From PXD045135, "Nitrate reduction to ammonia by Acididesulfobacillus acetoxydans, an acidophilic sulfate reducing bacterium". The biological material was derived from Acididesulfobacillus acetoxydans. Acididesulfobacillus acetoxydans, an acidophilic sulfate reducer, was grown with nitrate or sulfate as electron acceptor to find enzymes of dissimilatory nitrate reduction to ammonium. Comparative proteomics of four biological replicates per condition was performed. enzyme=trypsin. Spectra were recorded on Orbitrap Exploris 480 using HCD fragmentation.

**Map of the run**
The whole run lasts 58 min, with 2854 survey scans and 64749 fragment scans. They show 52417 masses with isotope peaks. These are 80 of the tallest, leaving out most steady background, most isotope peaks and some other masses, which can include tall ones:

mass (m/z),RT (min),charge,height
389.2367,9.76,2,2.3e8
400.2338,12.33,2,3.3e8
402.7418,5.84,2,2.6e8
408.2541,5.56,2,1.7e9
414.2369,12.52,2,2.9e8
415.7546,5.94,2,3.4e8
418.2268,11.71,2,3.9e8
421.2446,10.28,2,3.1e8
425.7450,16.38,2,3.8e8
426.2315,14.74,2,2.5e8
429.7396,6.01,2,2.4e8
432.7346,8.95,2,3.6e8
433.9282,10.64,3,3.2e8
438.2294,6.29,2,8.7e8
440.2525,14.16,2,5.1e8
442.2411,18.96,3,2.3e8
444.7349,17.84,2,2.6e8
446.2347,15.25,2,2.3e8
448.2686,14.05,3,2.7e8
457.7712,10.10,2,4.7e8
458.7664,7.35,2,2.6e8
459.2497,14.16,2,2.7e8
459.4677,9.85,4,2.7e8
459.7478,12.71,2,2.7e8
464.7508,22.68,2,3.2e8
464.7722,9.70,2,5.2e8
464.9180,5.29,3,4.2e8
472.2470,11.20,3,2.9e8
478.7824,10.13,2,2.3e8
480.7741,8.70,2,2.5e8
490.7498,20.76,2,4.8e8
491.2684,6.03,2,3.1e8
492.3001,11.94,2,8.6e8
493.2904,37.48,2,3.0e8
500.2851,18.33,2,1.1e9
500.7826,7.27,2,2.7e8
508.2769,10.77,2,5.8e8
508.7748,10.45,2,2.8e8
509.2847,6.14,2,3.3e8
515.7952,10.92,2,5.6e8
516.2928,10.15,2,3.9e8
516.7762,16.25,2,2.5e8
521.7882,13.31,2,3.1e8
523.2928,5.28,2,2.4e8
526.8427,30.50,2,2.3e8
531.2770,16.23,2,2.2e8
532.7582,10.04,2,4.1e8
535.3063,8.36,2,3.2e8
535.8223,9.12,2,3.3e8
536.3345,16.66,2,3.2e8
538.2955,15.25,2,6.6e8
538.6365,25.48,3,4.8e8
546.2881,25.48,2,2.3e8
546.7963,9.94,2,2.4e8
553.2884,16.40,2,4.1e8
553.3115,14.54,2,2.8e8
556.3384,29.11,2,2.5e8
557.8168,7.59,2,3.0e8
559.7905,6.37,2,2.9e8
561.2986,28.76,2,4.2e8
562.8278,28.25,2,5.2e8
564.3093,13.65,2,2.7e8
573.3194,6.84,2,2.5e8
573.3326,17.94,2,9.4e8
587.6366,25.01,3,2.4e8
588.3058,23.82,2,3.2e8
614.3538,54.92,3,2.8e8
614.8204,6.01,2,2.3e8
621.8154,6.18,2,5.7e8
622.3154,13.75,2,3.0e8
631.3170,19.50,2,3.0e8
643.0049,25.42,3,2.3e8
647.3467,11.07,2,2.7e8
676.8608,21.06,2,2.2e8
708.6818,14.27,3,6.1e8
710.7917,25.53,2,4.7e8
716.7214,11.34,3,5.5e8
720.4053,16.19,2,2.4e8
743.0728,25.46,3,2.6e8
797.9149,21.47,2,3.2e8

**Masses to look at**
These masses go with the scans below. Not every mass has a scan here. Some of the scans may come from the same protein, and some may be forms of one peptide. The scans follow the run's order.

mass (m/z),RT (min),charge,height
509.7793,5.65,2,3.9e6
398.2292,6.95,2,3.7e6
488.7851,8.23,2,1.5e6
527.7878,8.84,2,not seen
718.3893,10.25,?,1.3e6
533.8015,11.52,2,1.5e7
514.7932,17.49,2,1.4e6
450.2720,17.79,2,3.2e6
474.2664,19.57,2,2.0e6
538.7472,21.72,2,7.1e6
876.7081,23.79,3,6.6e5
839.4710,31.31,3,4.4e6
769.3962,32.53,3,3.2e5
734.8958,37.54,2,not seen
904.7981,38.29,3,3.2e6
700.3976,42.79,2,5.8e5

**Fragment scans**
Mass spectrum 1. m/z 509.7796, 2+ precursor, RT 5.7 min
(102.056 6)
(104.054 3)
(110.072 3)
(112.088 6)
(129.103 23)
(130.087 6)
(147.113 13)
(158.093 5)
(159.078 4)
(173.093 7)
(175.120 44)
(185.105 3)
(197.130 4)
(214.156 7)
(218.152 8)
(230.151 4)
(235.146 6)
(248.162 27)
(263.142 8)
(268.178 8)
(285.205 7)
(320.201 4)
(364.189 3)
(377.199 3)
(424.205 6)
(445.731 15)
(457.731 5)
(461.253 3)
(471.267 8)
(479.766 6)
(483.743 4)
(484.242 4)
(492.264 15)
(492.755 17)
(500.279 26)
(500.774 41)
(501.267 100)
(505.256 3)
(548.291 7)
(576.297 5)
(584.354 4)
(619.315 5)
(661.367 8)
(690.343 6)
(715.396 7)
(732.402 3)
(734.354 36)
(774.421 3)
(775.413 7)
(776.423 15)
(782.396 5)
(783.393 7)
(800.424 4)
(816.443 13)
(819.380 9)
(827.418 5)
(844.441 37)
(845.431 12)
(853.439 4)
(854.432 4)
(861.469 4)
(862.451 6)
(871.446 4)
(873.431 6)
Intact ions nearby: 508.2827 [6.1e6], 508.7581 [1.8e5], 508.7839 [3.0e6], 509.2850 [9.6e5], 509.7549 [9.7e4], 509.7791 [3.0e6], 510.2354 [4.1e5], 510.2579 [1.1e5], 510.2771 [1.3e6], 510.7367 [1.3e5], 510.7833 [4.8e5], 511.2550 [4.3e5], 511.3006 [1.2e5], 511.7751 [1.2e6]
Proposed sequence: KRGELMER
Estimated probability: 99%
Annotated peaks:
- y(1)+ +R, 175.120
- y(4)+ +LME, 548.291
- y(6)+ +GE, 734.354
- y(7)++ +R, 445.731
- b(2)+ +KR, 285.205
- b(4)+ +GE, 471.267
- b(5)+ +L, 584.354
- b(6)+ +M, 715.396
- b(7)+ +E, 844.441
- y(1)-NH3+, 158.093
- y(7)-NH3+, 873.431
- b(2)-NH3+, 268.178
- b(7)-NH3+, 827.418
- a(7)+, 816.443
- parent-H2O++, 500.774
- parent-NH3++, 501.267
- imm. E, 102.056
- imm. M, 104.054
- imm. R-NH3, 112.088
Looks chimeric with: AEENAQAMR/2 at m/z 510.23, with y(3)+ 377.199, y(4)+ 505.256, y(5)+ 576.297, y(6)+ 690.343, y(7)+ 819.380

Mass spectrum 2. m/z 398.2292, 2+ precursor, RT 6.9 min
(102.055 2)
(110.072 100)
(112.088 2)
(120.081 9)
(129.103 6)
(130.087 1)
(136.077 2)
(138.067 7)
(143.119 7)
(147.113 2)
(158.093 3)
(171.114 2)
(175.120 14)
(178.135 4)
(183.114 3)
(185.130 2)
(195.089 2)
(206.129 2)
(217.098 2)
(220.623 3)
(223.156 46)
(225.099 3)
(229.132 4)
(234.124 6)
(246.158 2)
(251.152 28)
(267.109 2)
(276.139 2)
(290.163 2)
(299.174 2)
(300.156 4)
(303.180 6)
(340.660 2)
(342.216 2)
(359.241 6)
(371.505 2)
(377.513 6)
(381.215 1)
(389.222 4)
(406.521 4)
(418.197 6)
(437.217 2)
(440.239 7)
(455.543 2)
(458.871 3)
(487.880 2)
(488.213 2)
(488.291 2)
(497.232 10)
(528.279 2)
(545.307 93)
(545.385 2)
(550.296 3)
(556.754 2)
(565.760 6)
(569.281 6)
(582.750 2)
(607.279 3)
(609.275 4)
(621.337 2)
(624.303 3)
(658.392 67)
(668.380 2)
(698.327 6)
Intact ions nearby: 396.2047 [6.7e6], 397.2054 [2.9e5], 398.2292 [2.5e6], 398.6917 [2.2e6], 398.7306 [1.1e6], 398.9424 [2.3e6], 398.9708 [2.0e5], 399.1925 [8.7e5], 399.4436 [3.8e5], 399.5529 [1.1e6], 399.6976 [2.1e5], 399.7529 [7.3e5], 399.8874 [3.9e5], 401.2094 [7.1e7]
Proposed sequence: HLGEIAR
Estimated probability: 99%
Annotated peaks:
- y(1)+ +R, 175.120
- y(2)+ +A, 246.158
- y(3)+ +I, 359.241
- y(4)+ +E, 488.291
- y(5)+ +G, 545.307
- y(6)+ +L, 658.392
- b(2)+ +HL, 251.152
- b(4)+ +GE, 437.217
- b(5)+ +I, 550.296
- b(6)+ +A, 621.337
- y(1)-NH3+, 158.093
- y(2)-NH3+, 229.132
- y(3)-NH3+, 342.216
- y(5)-NH3+, 528.279
- b(3)-H2O+, 290.163
- a(2)+, 223.156
- parent-H2O++, 389.222
- internal LG-CO, 143.119
- internal LG, 171.114
- internal IA, 185.130
- internal LGE, 300.156
- imm. E, 102.055
- imm. H, 110.072
- imm. R-NH3, 112.088
Looks chimeric with: LNFSHGTHEEHGAR/4 at m/z 398.69, with y(3)+ 303.180, y(4)+ 440.239, y(5)+ 569.281, y(6)+ 698.327

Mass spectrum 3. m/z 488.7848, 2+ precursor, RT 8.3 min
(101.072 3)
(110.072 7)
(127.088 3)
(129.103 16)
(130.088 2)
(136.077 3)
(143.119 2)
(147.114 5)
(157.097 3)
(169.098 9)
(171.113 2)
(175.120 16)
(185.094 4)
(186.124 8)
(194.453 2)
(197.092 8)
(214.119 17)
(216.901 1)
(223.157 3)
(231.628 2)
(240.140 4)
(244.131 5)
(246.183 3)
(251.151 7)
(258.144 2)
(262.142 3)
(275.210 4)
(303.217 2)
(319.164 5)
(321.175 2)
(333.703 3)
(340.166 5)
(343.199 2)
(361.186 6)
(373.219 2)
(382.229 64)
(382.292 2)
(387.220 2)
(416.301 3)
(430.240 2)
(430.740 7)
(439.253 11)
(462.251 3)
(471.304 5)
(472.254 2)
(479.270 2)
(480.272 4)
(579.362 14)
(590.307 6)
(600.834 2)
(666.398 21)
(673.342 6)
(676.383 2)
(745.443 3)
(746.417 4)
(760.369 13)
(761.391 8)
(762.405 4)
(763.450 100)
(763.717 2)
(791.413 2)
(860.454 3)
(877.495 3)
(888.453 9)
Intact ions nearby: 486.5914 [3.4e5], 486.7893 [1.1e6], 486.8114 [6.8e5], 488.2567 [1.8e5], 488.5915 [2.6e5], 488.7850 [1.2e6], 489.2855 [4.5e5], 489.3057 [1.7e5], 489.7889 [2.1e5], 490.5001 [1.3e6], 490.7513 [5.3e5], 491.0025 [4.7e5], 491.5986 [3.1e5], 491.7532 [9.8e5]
Proposed sequence: VNPSYLKR
Estimated probability: 99%
Annotated peaks:
- y(1)+ +R, 175.120
- y(2)+ +K, 303.217
- y(3)+ +L, 416.301
- y(4)+ +Y, 579.362
- y(5)+ +S, 666.398
- y(5)++, 333.703
- y(6)+ +P, 763.450
- y(6)++, 382.229
- y(7)+ +N, 877.495
- y(7)++, 439.253
- b(2)+ +VN, 214.119
- y(6)-H2O+, 745.443
- y(6)-NH3+, 746.417
- y(7)-NH3++, 430.740
- b(2)-NH3+, 197.092
- a(2)+, 186.124
- parent-NH3++, 480.272
- internal PS-CO, 157.097
- internal PS, 185.094
- imm. Y, 136.077

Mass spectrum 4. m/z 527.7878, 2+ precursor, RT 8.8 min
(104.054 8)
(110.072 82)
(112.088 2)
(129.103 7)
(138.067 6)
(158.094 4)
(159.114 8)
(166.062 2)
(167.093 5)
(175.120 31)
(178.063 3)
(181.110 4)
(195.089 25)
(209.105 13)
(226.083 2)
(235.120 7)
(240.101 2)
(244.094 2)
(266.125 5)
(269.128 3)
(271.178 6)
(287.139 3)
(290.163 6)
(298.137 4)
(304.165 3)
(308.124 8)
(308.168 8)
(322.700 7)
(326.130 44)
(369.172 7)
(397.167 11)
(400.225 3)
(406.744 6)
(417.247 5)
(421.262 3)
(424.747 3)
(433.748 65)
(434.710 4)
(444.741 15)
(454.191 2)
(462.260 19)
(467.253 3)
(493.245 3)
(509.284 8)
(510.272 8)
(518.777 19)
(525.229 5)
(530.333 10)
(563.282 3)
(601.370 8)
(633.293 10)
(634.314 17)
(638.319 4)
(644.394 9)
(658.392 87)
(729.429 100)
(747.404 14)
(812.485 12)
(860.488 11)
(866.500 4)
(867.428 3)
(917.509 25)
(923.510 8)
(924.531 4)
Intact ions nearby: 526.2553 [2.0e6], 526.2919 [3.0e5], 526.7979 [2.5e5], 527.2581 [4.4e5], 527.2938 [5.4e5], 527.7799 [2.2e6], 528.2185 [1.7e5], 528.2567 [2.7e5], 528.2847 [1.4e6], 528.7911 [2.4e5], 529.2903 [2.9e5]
Proposed sequence: HGLLAASTER
Estimated probability: 99%
Annotated peaks:
- y(1)+ +R, 175.120
- y(2)+ +E, 304.165
- y(5)+ +AST, 563.282
- y(6)+ +A, 634.314
- y(7)+ +L, 747.404
- y(8)+ +L, 860.488
- y(9)+ +G, 917.509
- b(2)+ +HG, 195.089
- b(4)+ +LL, 421.262
- y(1)-NH3+, 158.094
- y(2)-NH3+, 287.139
- b(3)-H2O+, 290.163
- a(2)+, 167.093
- imm. H, 110.072
- imm. R-NH3, 112.088
Looks chimeric with: MGHAGAIIER/2 at m/z 527.78, with b(3)+ 326.130, b(4)+ 397.167, y(3)+ 417.247, b(5)+ 454.191, b(6)+ 525.229, y(4)+ 530.333, y(5)+ 601.370, y(6)+ 658.392, y(7)+ 729.429, y(9)+ 923.510

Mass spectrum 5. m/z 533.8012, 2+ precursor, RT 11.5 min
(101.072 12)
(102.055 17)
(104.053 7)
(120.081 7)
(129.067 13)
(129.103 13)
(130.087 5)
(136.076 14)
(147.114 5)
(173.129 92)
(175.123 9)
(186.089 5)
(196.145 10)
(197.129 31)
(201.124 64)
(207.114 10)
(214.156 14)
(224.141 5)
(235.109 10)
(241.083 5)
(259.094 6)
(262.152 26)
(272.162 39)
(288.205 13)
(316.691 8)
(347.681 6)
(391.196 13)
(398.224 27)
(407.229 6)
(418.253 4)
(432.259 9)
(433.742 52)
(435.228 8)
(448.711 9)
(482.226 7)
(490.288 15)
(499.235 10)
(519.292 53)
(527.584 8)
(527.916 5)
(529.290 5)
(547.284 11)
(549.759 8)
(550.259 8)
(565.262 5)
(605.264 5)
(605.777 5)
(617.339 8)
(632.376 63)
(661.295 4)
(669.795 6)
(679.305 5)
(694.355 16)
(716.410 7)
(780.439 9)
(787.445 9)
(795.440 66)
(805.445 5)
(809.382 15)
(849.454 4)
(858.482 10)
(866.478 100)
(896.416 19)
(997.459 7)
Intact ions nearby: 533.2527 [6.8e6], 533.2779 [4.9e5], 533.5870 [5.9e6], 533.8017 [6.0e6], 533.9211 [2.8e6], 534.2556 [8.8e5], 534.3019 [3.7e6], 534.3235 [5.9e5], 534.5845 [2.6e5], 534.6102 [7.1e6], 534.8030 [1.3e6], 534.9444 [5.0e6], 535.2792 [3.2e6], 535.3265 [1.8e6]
Proposed sequence: SLAYLKESR
Estimated probability: 99%
Annotated peaks:
- y(1)+ +R, 175.123
- y(2)+ +S, 262.152
- y(3)+ +E, 391.196
- y(4)+ +K, 519.292
- y(5)+ +L, 632.376
- y(5)++, 316.691
- y(6)+ +Y, 795.440
- y(6)++, 398.224
- y(7)+ +A, 866.478
- y(7)++, 433.742
- y(8)++ +L, 490.288
- b(2)+ +SL, 201.124
- b(3)+ +A, 272.162
- b(4)+ +Y, 435.228
- b(7)+ +LKE, 805.445
- y(7)-NH3+, 849.454
- b(7)-H2O+, 787.445
- a(2)+, 173.129
- a(4)+, 407.229
- internal AY-CO, 207.114
- internal AY, 235.109
- imm. E, 102.055
- imm. Y, 136.076
Looks chimeric with: QIEETTSDFDREK/3 at m/z 533.25, with y(1)+ 147.114, y(3)+ 432.259, y(4)+ 547.284, y(5)+ 694.355, y(6)+ 809.382, y(7)+ 896.416, y(8)+ 997.459

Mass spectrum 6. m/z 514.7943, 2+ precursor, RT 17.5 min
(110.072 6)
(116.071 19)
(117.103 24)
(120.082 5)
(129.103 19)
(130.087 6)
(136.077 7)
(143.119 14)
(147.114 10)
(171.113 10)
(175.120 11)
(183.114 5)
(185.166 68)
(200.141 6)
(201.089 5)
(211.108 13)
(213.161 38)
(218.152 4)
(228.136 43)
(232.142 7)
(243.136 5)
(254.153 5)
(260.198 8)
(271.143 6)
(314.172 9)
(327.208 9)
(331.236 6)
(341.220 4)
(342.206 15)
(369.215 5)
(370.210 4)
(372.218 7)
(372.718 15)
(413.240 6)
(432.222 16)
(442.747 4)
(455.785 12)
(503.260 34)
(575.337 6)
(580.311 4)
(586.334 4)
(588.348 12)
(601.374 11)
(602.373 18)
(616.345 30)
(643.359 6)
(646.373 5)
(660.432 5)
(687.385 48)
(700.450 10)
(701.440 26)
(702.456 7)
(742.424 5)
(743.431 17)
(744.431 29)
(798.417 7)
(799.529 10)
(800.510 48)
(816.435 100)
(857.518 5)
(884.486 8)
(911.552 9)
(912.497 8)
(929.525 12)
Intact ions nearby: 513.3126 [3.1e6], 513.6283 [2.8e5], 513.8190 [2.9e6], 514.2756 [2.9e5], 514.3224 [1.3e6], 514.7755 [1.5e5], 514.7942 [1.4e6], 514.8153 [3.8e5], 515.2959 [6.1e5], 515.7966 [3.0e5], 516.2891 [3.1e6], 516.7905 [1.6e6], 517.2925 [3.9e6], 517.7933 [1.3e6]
Proposed sequence: VLEALAAEGR
Estimated probability: 99%
Annotated peaks:
- y(1)+ +R, 175.120
- y(2)+ +G, 232.142
- y(4)+ +AE, 432.222
- y(5)+ +A, 503.260
- y(6)+ +L, 616.345
- y(7)+ +A, 687.385
- y(8)+ +E, 816.435
- b(2)+ +VL, 213.161
- b(3)+ +E, 342.206
- b(4)+ +A, 413.240
- y(8)-H2O+, 798.417
- a(2)+, 185.166
- internal EA, 201.089
- internal LE, 243.136
- internal LEA, 314.172
- internal ALAA, 327.208

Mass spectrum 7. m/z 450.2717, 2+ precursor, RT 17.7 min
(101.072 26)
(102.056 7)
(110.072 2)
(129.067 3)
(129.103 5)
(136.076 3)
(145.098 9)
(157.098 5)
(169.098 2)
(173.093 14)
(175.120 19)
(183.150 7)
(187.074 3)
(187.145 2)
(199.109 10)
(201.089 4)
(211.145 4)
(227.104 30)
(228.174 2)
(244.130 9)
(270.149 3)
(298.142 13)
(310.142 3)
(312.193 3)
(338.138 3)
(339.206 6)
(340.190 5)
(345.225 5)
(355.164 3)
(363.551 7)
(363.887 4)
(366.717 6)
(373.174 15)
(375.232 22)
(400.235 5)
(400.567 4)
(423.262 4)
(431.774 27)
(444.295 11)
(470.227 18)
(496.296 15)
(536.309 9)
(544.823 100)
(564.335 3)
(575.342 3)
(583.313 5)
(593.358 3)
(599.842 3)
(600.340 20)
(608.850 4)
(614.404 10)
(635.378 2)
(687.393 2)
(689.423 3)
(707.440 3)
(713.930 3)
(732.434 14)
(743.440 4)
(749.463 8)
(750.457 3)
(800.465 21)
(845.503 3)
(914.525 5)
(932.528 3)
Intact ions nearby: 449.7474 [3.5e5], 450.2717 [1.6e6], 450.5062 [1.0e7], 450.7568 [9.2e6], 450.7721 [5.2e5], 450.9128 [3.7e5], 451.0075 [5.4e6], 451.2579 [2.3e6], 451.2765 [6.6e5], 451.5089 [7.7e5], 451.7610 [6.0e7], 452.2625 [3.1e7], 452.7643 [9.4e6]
Proposed sequence: VGEGIVLGR
Estimated probability: 90%
Annotated peaks:
- y(1)+ +R, 175.120
- y(3)+ +LG, 345.225
- y(4)+ +V, 444.295
- y(6)+ +GI, 614.404
- y(7)+ +E, 743.440
- y(8)+ +G, 800.465
- b(2)+ +VG, 157.098
- a(2)+, 129.103
- imm. E, 102.056
Looks chimeric with: TAAEPLQPELPAHLRR/4 at m/z 450.51, with b(2)+ 173.093, b(3)+ 244.130, b(4)+ 373.174, b(5)+ 470.227, b(6)+ 583.313

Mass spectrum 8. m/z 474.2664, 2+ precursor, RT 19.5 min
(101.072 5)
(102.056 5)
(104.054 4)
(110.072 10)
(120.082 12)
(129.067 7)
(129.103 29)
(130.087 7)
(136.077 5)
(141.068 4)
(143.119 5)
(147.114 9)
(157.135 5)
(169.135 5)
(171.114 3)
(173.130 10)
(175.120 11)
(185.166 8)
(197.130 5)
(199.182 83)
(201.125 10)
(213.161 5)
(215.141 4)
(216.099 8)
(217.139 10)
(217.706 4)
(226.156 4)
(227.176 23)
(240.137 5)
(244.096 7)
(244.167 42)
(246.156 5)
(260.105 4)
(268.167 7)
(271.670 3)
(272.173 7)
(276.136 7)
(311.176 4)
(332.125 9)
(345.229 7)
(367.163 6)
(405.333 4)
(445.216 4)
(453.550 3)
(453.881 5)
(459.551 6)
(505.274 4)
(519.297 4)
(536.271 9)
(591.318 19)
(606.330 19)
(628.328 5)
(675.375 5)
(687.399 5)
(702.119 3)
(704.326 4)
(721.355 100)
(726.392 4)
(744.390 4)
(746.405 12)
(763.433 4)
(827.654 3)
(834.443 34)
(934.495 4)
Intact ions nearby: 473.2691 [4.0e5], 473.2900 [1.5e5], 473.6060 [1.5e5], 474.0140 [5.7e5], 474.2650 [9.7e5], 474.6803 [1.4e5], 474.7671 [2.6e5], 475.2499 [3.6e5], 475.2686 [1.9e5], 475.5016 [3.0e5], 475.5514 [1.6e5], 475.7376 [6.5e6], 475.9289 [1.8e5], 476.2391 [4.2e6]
Proposed sequence: LLDSFQPK
Estimated probability: 99%
Annotated peaks:
- y(1)+ +K, 147.114
- y(2)+ +P, 244.167
- y(4)+ +FQ, 519.297
- y(5)+ +S, 606.330
- y(6)+ +D, 721.355
- y(7)+ +L, 834.443
- b(2)+ +LL, 227.176
- y(1)-H2O+, 129.103
- y(1)-NH3+, 130.087
- y(2)-H2O+, 226.156
- y(6)-NH3+, 704.326
- a(2)+, 199.182
- internal FQ, 276.136
- imm. Q, 101.072
- imm. F, 120.082

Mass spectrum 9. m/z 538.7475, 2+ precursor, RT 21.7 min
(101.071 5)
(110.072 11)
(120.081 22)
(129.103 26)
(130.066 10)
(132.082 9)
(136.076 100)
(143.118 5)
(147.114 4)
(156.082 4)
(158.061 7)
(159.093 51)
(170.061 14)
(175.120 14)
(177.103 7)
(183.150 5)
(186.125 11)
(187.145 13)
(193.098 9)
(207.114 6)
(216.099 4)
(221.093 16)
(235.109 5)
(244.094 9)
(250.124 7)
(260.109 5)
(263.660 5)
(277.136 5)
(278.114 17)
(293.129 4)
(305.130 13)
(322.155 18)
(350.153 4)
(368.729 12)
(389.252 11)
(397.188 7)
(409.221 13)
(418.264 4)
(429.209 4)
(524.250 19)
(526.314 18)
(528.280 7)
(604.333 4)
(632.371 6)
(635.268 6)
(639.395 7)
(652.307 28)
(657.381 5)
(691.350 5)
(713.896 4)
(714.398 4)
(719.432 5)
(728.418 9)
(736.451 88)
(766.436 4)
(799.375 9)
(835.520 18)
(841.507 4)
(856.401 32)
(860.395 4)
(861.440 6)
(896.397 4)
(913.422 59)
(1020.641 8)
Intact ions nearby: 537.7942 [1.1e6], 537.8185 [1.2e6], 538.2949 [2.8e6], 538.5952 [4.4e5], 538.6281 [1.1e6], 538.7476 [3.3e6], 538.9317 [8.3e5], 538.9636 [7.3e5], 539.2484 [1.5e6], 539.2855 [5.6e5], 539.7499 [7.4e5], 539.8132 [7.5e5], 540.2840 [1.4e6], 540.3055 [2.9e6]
Proposed sequence: YGGFQDSFR
Estimated probability: 99%
Annotated peaks:
- y(1)+ +R, 175.120
- y(3)+ +SF, 409.221
- y(4)+ +D, 524.250
- y(5)+ +Q, 652.307
- y(6)+ +F, 799.375
- y(7)+ +G, 856.401
- y(8)+ +G, 913.422
- b(2)+ +YG, 221.093
- b(3)+ +G, 278.114
- y(8)-NH3+, 896.397
- a(2)+, 193.098
- internal SF-CO, 207.114
- internal QD-CO, 216.099
- internal SF, 235.109
- internal QD, 244.094
- imm. Q, 101.071
- imm. F, 120.081
- imm. Y, 136.076

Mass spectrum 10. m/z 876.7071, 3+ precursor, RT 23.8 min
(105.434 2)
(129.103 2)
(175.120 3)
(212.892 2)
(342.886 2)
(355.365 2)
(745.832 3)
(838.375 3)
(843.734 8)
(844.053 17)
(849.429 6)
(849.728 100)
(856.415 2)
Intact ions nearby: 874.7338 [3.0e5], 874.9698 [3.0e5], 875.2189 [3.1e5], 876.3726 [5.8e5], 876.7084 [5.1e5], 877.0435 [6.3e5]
Proposed sequence: unknown

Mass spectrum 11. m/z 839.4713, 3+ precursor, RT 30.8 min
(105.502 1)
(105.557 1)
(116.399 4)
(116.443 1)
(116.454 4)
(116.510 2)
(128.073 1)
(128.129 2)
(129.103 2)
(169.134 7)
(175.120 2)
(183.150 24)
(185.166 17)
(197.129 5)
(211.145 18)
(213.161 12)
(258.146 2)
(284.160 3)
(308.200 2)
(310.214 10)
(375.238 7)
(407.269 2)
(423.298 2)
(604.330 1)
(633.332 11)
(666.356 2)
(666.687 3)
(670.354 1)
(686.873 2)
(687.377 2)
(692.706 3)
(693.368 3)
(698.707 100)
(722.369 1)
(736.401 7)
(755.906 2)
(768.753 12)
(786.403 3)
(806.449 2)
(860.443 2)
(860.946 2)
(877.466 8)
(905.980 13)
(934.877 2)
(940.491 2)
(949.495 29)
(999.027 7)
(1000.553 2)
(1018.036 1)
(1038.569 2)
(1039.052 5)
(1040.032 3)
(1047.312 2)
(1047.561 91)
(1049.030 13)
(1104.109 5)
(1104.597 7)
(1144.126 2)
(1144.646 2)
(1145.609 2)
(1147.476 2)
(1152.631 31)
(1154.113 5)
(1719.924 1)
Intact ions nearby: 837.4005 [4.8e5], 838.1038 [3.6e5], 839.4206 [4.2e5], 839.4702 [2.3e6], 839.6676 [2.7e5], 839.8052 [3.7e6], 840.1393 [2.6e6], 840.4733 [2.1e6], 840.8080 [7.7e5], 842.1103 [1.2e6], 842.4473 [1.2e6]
Proposed sequence: VIPLPVSGPFHSVLMRPAAGDLSR
Estimated probability: 90%
Annotated peaks:
- y(1)+ +R, 175.120
- y(3)+ +LS, 375.238
- y(8)+, 786.403
- y(13)++, 686.873
- y(16)++ +PFH, 877.466
- y(17)++ +G, 905.980
- y(18)++ +S, 949.495
- y(19)++ +V, 999.027
- y(20)++ +P, 1047.561
- y(21)++ +L, 1104.109
- y(21)+++, 736.401
- y(22)++ +P, 1152.631
- y(22)+++, 768.753
- y(23)+++ +I, 806.449
- b(2)+ +VI, 213.161
- b(3)+ +P, 310.214
- b(4)+ +L, 423.298
- b(11)+, 1144.646
- y(18)-H2O++, 940.491
- y(20)-NH3++, 1039.052
- y(22)-NH3++, 1144.126
- a(2)+, 185.166
- internal PV-CO, 169.134
- internal IP-CO, 183.150
- internal PV, 197.129
- internal IP, 211.145
- internal PVS, 284.160
- internal PLP, 308.200
- internal PLPV, 407.269
- y(13)++ iso1, 687.377

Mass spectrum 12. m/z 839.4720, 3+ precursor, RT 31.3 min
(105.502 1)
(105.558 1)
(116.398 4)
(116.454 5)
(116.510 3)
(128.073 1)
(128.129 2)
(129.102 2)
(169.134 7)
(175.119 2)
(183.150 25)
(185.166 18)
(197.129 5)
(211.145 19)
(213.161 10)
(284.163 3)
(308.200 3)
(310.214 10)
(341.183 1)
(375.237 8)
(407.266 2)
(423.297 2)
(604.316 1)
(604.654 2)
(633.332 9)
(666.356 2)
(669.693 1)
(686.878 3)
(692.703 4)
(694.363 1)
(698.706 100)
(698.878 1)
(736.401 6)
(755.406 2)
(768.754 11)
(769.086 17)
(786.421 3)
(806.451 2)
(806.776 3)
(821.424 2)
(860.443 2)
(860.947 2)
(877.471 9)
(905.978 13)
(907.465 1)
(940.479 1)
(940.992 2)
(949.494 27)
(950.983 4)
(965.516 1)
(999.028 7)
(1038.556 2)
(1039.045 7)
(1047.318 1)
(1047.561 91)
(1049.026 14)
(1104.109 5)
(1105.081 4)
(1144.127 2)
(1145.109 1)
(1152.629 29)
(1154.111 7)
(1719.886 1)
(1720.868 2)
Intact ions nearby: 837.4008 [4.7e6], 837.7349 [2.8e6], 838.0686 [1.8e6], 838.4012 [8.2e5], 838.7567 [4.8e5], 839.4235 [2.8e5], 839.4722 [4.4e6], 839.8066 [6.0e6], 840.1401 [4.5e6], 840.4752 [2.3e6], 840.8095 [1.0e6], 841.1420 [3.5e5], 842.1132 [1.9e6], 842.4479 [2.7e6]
Same precursor as scan 11. The peaks in common include scan 11's y(18)++, y(19)++, y(20)++, y(21)++, y(21)+++, y(22)++, y(22)+++ and y(23)+++.
Proposed sequence: VIPLPVSGPFHSVLMRPAAGDLSR
Estimated probability: 99%
Annotated peaks:
- y(1)+ +R, 175.119
- y(3)+ +LS, 375.237
- y(8)+, 786.421
- y(13)++, 686.878
- y(14)++ +H, 755.406
- y(16)++ +PF, 877.471
- y(17)++ +G, 905.978
- y(18)++ +S, 949.494
- y(19)++ +V, 999.028
- y(20)++ +P, 1047.561
- y(21)++ +L, 1104.109
- y(21)+++, 736.401
- y(22)++ +P, 1152.629
- y(22)+++, 768.754
- y(23)+++ +I, 806.451
- b(2)+ +VI, 213.161
- b(3)+ +P, 310.214
- b(4)+ +L, 423.297
- y(18)-H2O++, 940.479
- y(18)-NH3++, 940.992
- y(20)-H2O++, 1038.556
- y(20)-NH3++, 1039.045
- y(22)-NH3++, 1144.127
- a(2)+, 185.166
- internal PV-CO, 169.134
- internal IP-CO, 183.150
- internal PV, 197.129
- internal IP, 211.145
- internal PVS, 284.163
- internal PLP, 308.200
- internal PVSG, 341.183
- internal PLPV, 407.266
- y(22)+++ iso1, 769.086

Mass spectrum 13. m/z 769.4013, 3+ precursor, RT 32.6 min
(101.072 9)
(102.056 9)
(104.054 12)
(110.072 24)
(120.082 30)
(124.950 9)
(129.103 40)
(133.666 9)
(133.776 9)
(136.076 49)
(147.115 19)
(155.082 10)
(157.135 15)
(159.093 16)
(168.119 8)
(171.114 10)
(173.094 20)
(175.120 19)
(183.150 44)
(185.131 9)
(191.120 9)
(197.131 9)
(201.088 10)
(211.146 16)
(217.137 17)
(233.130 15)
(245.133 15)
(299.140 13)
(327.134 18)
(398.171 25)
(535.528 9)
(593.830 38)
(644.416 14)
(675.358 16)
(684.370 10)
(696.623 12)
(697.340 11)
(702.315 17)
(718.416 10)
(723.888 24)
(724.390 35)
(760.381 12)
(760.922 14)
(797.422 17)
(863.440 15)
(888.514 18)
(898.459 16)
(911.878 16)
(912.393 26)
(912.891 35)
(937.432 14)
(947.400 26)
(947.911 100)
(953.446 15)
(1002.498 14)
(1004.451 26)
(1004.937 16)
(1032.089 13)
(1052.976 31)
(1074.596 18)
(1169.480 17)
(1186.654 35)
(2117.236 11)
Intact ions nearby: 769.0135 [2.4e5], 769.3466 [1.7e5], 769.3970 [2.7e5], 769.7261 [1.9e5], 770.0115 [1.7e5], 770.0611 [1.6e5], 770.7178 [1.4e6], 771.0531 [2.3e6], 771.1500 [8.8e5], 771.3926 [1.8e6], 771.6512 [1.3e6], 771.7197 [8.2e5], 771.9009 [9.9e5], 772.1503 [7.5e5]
Proposed sequence: YYALAMFPYPSGNLHIGHVR
Estimated probability: 90%
Annotated peaks:
- y(1)+ +R, 175.120
- y(6)+, 718.416
- y(11)+, 1186.654
- y(11)++, 593.830
- y(12)++ +Y, 675.358
- y(13)++ +P, 723.888
- y(14)++ +F, 797.422
- y(16)++ +AM, 898.459
- b(2)+ +YY, 327.134
- b(3)+ +A, 398.171
- a(2)+, 299.140
- imm. M, 104.054
- imm. H, 110.072
- imm. F, 120.082
- imm. Y, 136.076
- y(13)++ iso1, 724.390

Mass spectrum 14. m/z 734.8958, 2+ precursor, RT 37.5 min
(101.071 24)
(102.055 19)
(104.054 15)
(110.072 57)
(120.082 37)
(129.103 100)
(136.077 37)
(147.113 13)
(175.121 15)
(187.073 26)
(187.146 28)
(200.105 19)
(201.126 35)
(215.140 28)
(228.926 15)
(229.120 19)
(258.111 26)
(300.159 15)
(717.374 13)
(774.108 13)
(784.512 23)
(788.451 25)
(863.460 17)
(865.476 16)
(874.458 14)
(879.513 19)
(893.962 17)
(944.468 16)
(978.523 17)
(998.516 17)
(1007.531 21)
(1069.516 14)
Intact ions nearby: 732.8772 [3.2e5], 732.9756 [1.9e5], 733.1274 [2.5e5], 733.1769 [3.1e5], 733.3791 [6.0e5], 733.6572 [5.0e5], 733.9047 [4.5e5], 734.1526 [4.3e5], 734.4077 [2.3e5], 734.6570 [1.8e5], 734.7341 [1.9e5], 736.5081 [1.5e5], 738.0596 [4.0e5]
Proposed sequence: unidentified

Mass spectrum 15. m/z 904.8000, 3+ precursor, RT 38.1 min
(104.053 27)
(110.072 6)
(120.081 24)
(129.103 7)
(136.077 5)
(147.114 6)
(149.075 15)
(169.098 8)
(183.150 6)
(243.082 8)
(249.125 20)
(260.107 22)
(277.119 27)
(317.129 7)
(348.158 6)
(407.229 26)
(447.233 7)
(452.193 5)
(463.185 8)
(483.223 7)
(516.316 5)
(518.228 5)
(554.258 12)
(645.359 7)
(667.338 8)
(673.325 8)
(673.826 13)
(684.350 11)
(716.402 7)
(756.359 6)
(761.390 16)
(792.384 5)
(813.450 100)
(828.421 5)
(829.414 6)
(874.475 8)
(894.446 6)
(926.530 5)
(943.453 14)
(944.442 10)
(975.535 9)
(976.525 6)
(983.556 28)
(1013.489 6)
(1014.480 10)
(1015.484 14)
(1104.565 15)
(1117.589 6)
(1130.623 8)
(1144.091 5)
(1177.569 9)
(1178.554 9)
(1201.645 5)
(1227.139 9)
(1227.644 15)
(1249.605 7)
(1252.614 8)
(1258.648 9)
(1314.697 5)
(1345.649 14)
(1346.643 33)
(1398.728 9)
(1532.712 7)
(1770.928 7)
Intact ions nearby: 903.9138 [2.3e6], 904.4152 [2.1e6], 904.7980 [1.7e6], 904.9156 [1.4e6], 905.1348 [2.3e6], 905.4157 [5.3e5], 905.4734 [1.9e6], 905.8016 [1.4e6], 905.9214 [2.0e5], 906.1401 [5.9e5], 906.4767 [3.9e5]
Proposed sequence: MQGYNVLHPIGWDAFGLPAENAAIK
Estimated probability: 99%
Annotated peaks:
- y(1)+ +K, 147.114
- y(5)+, 516.316
- y(6)+ +E, 645.359
- y(7)+ +A, 716.402
- y(8)+ +P, 813.450
- y(8)++, 407.229
- y(9)+ +L, 926.530
- y(10)+ +G, 983.556
- y(11)+ +F, 1130.623
- y(23)++, 1227.139
- b(2)+ +MQ, 260.107
- b(3)+ +G, 317.129
- b(8)+, 943.453
- b(13)++, 756.359
- y(1)-H2O+, 129.103
- y(16)-NH3++, 828.421
- b(2)-NH3+, 243.082
- internal PA, 169.098
- internal PAENA, 483.223
- internal PAENAA, 554.258
- imm. M, 104.053
- imm. H, 110.072
- imm. F, 120.081
- imm. Y, 136.077
- y(23)++ iso1, 1227.644
Looks chimeric with: KLGANIGINSSLDDPIETLNSLTNGR/3 at m/z 904.81, with y(4)+ 447.233, y(7)+ 761.390, y(8)+ 874.475, y(10)+ 1104.565, b(14)+ 1398.728

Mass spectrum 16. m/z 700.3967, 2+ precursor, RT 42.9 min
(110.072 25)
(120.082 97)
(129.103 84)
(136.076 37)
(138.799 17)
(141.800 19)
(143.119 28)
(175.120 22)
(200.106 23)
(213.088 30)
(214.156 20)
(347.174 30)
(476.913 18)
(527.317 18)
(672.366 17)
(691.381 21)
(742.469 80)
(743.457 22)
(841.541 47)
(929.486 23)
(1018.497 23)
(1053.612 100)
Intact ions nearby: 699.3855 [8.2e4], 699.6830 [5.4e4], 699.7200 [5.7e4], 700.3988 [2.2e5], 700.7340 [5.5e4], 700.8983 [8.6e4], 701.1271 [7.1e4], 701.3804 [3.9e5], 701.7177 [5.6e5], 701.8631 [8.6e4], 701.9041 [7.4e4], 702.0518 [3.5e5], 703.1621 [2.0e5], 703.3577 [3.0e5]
Proposed sequence: QAFPDVPLMLLR
Estimated probability: 90%
Annotated peaks:
- y(1)+ +R, 175.120
- y(6)+, 742.469
- y(7)+ +V, 841.541
- y(9)+ +PD, 1053.612
- y(9)++, 527.317
- b(2)+ +QA, 200.106
- b(3)+ +F, 347.174
- parent-H2O++, 691.381
- internal PD, 213.088
- imm. F, 120.082

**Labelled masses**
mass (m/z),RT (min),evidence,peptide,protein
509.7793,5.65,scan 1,KRGELMER,Malonyl CoA-acyl carrier protein transacylase (A0A8S0W501)
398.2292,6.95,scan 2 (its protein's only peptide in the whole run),HLGEIAR,"HAD super (Sub IA) hydrolase, TIGR02254 (A0A8S0X4T5) (rests on one peptide)"
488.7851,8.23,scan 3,VNPSYLKR,Peptidase M28 (A0A8S0WDR2)
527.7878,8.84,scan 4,HGLLAASTER,O-antigen ligase-related protein (A0A8S0W1N6)
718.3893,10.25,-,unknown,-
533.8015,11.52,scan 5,SLAYLKESR,Malonyl CoA-acyl carrier protein transacylase (A0A8S0W501)
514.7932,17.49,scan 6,VLEALAAEGR,Alanine racemase (A0A8S0X3L7)
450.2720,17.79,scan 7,VGEGIVLGR,Alanine racemase (A0A8S0X3L7)
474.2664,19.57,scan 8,LLDSFQPK,Stage 0 sporulation protein A homolog (A0A8S0X633)
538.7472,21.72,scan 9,YGGFQDSFR,O-antigen ligase-related protein (A0A8S0W1N6)
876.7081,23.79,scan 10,unknown,-
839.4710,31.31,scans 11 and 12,VIPLPVSGPFHSVLMRPAAGDLSR,Malonyl CoA-acyl carrier protein transacylase (A0A8S0W501)
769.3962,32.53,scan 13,YYALAMFPYPSGNLHIGHVR,leuS
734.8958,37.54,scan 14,unknown,-
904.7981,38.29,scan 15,MQGYNVLHPIGWDAFGLPAENAAIK,leuS
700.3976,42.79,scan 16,QAFPDVPLMLLR,Alanine racemase (A0A8S0X3L7)

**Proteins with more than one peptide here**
- Scans 1, 5, 11 and 12: 3 peptides of Malonyl CoA-acyl carrier protein transacylase (DEACI_0863, A0A8S0W501). These scans cover residues 114-121, 189-212 and 304-312 of its 312 residues.
- Scans 4 and 9: 2 peptides of O-antigen ligase-related protein (DEACI_0254, A0A8S0W1N6). These scans cover residues 84-92 and 305-314 of its 453 residues.
- Scans 6, 7 and 16: 3 peptides of Alanine racemase (DEACI_0852, A0A8S0X3L7). These scans cover residues 69-80, 104-113 and 220-228 of its 354 residues.
- Scans 13 and 15: 2 peptides of Leucine--tRNA ligase (leuS, A0A8S0VVF4). These scans cover residues 35-54 and 68-92 of its 856 residues.